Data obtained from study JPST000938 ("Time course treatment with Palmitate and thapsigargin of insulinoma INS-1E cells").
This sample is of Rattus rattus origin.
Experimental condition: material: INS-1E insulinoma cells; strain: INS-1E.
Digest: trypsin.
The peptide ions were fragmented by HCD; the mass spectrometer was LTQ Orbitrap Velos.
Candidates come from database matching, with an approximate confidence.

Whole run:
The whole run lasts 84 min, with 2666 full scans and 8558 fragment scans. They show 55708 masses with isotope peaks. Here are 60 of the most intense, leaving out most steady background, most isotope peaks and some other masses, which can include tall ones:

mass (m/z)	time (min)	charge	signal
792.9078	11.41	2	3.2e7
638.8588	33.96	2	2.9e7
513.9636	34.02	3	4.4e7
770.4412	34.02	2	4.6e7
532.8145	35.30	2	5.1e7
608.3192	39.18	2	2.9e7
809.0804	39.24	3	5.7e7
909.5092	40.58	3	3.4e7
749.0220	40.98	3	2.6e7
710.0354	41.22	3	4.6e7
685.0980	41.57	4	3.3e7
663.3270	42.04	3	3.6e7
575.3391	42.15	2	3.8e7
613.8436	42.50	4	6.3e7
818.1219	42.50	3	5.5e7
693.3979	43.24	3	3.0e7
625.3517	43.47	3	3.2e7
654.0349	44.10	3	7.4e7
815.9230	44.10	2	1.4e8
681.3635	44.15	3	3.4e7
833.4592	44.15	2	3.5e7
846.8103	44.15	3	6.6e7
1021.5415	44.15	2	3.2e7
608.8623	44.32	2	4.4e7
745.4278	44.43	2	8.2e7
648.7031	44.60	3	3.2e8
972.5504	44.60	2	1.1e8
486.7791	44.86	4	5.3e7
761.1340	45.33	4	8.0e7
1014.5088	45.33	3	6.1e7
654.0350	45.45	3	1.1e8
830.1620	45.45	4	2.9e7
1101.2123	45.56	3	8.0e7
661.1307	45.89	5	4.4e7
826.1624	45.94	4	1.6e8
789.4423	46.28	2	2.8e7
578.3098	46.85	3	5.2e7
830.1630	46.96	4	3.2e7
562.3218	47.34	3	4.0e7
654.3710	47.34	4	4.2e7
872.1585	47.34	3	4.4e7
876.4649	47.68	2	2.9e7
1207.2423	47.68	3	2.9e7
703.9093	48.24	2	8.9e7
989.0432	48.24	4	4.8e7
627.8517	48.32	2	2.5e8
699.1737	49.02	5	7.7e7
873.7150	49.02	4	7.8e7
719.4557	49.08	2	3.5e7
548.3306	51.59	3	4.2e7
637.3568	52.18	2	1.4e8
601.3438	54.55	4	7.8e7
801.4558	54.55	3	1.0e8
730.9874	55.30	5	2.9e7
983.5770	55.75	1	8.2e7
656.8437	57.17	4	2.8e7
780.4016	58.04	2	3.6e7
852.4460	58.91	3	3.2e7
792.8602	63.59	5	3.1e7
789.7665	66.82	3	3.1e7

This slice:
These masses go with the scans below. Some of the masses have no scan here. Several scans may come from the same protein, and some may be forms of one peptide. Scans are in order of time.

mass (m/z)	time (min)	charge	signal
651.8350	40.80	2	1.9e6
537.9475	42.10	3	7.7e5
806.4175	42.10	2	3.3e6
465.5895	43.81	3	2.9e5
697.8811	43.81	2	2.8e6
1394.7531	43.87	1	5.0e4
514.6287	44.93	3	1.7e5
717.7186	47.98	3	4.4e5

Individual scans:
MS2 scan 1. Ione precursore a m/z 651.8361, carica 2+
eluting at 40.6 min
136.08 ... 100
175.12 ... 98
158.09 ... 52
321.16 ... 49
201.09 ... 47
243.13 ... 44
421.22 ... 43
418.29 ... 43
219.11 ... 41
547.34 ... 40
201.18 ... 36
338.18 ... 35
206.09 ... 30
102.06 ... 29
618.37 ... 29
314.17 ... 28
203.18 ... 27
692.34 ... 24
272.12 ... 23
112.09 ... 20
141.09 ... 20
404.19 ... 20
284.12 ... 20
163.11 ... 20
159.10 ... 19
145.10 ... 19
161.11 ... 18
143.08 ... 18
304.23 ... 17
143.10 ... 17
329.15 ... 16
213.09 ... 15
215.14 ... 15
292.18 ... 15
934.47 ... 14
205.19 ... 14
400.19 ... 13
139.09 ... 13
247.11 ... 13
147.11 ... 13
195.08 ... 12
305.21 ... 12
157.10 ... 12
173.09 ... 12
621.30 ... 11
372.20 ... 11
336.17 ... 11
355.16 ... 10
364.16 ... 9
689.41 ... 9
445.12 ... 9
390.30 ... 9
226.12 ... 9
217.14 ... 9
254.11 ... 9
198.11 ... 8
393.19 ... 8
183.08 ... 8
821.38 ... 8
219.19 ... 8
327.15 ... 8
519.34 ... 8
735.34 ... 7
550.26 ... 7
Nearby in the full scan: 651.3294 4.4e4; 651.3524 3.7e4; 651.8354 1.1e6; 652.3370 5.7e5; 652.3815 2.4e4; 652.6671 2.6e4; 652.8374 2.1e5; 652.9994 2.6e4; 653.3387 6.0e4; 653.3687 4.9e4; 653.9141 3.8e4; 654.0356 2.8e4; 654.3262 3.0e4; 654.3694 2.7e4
Proposed sequence: no peptide assigned

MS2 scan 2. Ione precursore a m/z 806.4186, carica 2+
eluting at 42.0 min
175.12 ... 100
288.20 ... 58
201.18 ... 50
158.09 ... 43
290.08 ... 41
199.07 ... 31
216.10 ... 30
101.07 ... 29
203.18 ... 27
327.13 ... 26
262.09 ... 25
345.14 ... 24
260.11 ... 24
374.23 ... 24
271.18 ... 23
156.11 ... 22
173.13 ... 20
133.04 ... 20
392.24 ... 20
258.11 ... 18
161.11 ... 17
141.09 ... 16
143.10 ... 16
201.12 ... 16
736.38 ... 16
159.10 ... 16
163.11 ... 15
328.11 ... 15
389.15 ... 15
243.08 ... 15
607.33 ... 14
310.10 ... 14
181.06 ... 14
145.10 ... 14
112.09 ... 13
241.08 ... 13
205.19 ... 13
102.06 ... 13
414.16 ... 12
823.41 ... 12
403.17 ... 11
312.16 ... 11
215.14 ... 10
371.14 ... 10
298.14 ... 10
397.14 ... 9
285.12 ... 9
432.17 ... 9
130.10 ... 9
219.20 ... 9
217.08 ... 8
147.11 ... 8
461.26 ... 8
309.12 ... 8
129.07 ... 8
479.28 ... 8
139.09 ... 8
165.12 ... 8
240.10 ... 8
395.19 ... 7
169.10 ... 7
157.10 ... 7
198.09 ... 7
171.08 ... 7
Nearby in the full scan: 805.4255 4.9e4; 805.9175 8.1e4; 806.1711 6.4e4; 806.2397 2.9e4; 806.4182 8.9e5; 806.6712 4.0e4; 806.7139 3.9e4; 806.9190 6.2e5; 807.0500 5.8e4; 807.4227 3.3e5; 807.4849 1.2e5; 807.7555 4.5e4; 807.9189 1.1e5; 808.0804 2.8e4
Proposed sequence: [iTRAQ8plex]-SSQESIVC[Carbamidomethyl]ELR
Match confidence: 0.99
Other candidates: none in contention
Fragment ions: imm(Q) (101.07) | imm(E) (102.06) | imm(R-NH3) (112.09) | imm(C(cam)) (133.04) | y1-NH3 (158.09) | y1 (175.12) | y2-NH3 (271.18) | y2 (288.20) | int(SQE-H2O) (327.13) | int(SQE) (345.14) | int(VC[Carbamidomethyl]E-H2O) (371.14) | int(VC[Carbamidomethyl]E) (389.15) | b1 (392.24) | int(C[Carbamidomethyl]EL) (403.17) | int(SQES) (432.17) | b2-H2O (461.26) | b2 (479.28) | b3 (607.33) | b4 (736.38) | b5 (823.41)

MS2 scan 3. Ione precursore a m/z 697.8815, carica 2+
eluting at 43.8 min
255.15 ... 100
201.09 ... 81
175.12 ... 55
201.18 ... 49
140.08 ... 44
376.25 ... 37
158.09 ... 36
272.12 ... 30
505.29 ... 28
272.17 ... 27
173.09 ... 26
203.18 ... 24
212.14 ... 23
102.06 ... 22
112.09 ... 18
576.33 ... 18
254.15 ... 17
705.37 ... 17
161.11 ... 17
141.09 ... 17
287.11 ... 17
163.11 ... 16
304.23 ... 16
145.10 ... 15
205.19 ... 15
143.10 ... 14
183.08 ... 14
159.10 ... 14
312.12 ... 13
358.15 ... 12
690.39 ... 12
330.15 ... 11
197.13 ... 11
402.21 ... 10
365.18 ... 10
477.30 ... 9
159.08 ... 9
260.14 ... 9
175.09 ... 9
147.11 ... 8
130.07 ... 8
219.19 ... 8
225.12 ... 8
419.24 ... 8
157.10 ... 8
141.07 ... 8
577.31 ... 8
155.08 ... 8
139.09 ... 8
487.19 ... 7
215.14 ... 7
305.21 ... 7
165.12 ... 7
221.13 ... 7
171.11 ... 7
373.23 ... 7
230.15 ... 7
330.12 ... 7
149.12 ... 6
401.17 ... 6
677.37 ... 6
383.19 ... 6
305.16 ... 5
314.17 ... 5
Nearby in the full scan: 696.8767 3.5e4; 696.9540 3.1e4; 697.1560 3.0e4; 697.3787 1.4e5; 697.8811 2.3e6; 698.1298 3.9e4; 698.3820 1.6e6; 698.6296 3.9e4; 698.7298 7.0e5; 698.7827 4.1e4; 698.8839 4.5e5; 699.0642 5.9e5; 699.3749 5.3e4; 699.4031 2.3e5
Proposed sequence: [iTRAQ8plex]-AEAELGTFPR
Match confidence: 0.99
Other candidates: none in contention
Fragment ions: imm(E) (102.06) | imm(R-NH3) (112.09) | y1-NH3 (158.09) | y1 (175.12) | y2-NH3 (255.15) | y2 (272.17) | whole tag (305.21) | int(AEL) (314.17) | b1 (376.25) | y3-NH3 (402.21) | y3 (419.24) | a2 (477.30) | b2 (505.29) | b3 (576.33) | y5 (577.31) | a4 (677.37) | y6 (690.39) | b4 (705.37)

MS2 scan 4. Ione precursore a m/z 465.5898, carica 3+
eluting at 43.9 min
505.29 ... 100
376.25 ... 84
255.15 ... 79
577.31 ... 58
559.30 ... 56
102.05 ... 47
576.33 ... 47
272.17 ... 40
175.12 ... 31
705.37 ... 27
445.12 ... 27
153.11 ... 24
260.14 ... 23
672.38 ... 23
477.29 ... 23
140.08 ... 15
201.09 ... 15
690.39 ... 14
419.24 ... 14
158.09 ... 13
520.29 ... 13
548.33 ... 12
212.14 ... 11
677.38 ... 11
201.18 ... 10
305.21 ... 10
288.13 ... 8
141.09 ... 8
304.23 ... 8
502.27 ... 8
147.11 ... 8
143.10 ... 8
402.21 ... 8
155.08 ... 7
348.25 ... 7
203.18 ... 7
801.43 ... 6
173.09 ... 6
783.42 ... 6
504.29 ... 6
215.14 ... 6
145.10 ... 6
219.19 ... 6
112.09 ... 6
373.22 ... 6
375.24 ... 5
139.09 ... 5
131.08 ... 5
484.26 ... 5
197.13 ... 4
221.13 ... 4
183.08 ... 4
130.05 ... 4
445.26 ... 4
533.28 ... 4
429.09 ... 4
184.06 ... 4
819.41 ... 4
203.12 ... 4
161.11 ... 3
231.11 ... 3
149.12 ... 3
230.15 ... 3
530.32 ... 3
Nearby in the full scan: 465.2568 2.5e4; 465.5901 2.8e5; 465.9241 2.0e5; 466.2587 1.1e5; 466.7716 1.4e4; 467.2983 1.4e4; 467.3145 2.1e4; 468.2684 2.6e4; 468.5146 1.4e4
The same neutral mass as scan 3, in a different charge state and at about the same time. The peaks in common include scan 3's b2, b3, b4, y1, y2, y3, y5 and y6.
Proposed sequence: [iTRAQ8plex]-AEAELGTFPR
Match confidence: 0.99
Other candidates: none in contention
Fragment ions: imm(E) (102.05) | imm(R-NH3) (112.09) | y1-NH3 (158.09) | int(EA-CO) (173.09) | y1 (175.12) | int(EA-H2O) (183.08) | int(EA) (201.09) | y2-NH3 (255.15) | y2 (272.17) | whole tag (305.21) | a1 (348.25) | b1 (376.25) | y3-NH3 (402.21) | y3 (419.24) | a2 (477.29) | y4-H2O (502.27) | b2 (505.29) | y4 (520.29) | a3 (548.33) | y5-H2O (559.30) | b3 (576.33) | y5 (577.31) | y6-H2O (672.38) | a4 (677.38) | y6 (690.39) | b4 (705.37) | y7-H2O (801.43)

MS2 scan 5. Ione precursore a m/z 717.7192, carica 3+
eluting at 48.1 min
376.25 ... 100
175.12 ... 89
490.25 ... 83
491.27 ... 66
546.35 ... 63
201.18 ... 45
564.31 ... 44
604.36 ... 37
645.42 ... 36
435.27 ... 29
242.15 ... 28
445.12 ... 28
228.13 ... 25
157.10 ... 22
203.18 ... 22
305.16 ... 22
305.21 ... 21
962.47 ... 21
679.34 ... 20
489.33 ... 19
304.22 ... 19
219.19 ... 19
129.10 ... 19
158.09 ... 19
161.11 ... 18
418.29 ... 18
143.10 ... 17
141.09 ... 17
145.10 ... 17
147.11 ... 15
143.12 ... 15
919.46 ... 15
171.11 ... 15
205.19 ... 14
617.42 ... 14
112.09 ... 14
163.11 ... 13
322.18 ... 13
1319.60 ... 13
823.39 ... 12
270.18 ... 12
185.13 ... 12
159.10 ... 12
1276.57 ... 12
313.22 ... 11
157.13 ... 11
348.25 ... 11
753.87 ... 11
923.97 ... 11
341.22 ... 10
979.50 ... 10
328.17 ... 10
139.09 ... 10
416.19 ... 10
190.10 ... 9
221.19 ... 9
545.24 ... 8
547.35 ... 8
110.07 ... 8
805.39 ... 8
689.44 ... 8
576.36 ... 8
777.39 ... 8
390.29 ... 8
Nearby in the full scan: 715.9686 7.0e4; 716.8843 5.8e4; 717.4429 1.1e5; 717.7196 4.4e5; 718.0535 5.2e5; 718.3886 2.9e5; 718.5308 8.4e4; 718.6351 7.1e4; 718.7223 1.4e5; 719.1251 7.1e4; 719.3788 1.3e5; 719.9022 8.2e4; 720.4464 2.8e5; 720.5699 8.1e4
Proposed sequence: [iTRAQ8plex]-ALGVAVGGGADGSRDELFR
Match confidence: 0.99
Other candidates: none in contention
Fragment ions: imm(R-NH3) (112.09) | int(GV-CO) (129.10) | int(LG-CO) (143.12) | int(GV) (157.10) | y1-NH3 (158.09) | int(LG) (171.11) | y1 (175.12) | int(GVA) (228.13) | int(LGV) (270.18) | y2-NH3 (305.16) | whole tag (305.21) | y2 (322.18) | int(LGVA) (341.22) | a1 (348.25) | b1 (376.25) | int(DGSR) (416.19) | y3 (435.27) | b2 (489.33) | y8 2+ (490.25) | b3 (546.35) | b3 isotope (547.35) | y4 (564.31) | a4 (617.42) | b4 (645.42) | y5 (679.34) | y15 2+ (753.87) | y17-NH3 2+ (823.39) | y8-NH3 (962.47) | y8 (979.50) | y13-NH3 (1319.60)

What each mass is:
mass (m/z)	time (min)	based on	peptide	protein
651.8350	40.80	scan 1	unknown	-
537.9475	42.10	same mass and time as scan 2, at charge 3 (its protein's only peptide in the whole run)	[iTRAQ8plex]-SSQESIVC[Carbamidomethyl]ELR	Cdkn2aip (rests on one peptide)
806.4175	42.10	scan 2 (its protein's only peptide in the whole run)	[iTRAQ8plex]-SSQESIVC[Carbamidomethyl]ELR	Cdkn2aip (rests on one peptide)
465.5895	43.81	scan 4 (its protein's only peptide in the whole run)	[iTRAQ8plex]-AEAELGTFPR	Bloc1s4 (rests on one peptide)
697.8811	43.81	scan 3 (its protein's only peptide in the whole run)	[iTRAQ8plex]-AEAELGTFPR	Bloc1s4 (rests on one peptide)
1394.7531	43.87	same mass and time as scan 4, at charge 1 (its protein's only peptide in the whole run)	[iTRAQ8plex]-AEAELGTFPR	Bloc1s4 (rests on one peptide)
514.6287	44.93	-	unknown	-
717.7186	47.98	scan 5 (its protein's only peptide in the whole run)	[iTRAQ8plex]-ALGVAVGGGADGSRDELFR	Stx18 (rests on one peptide)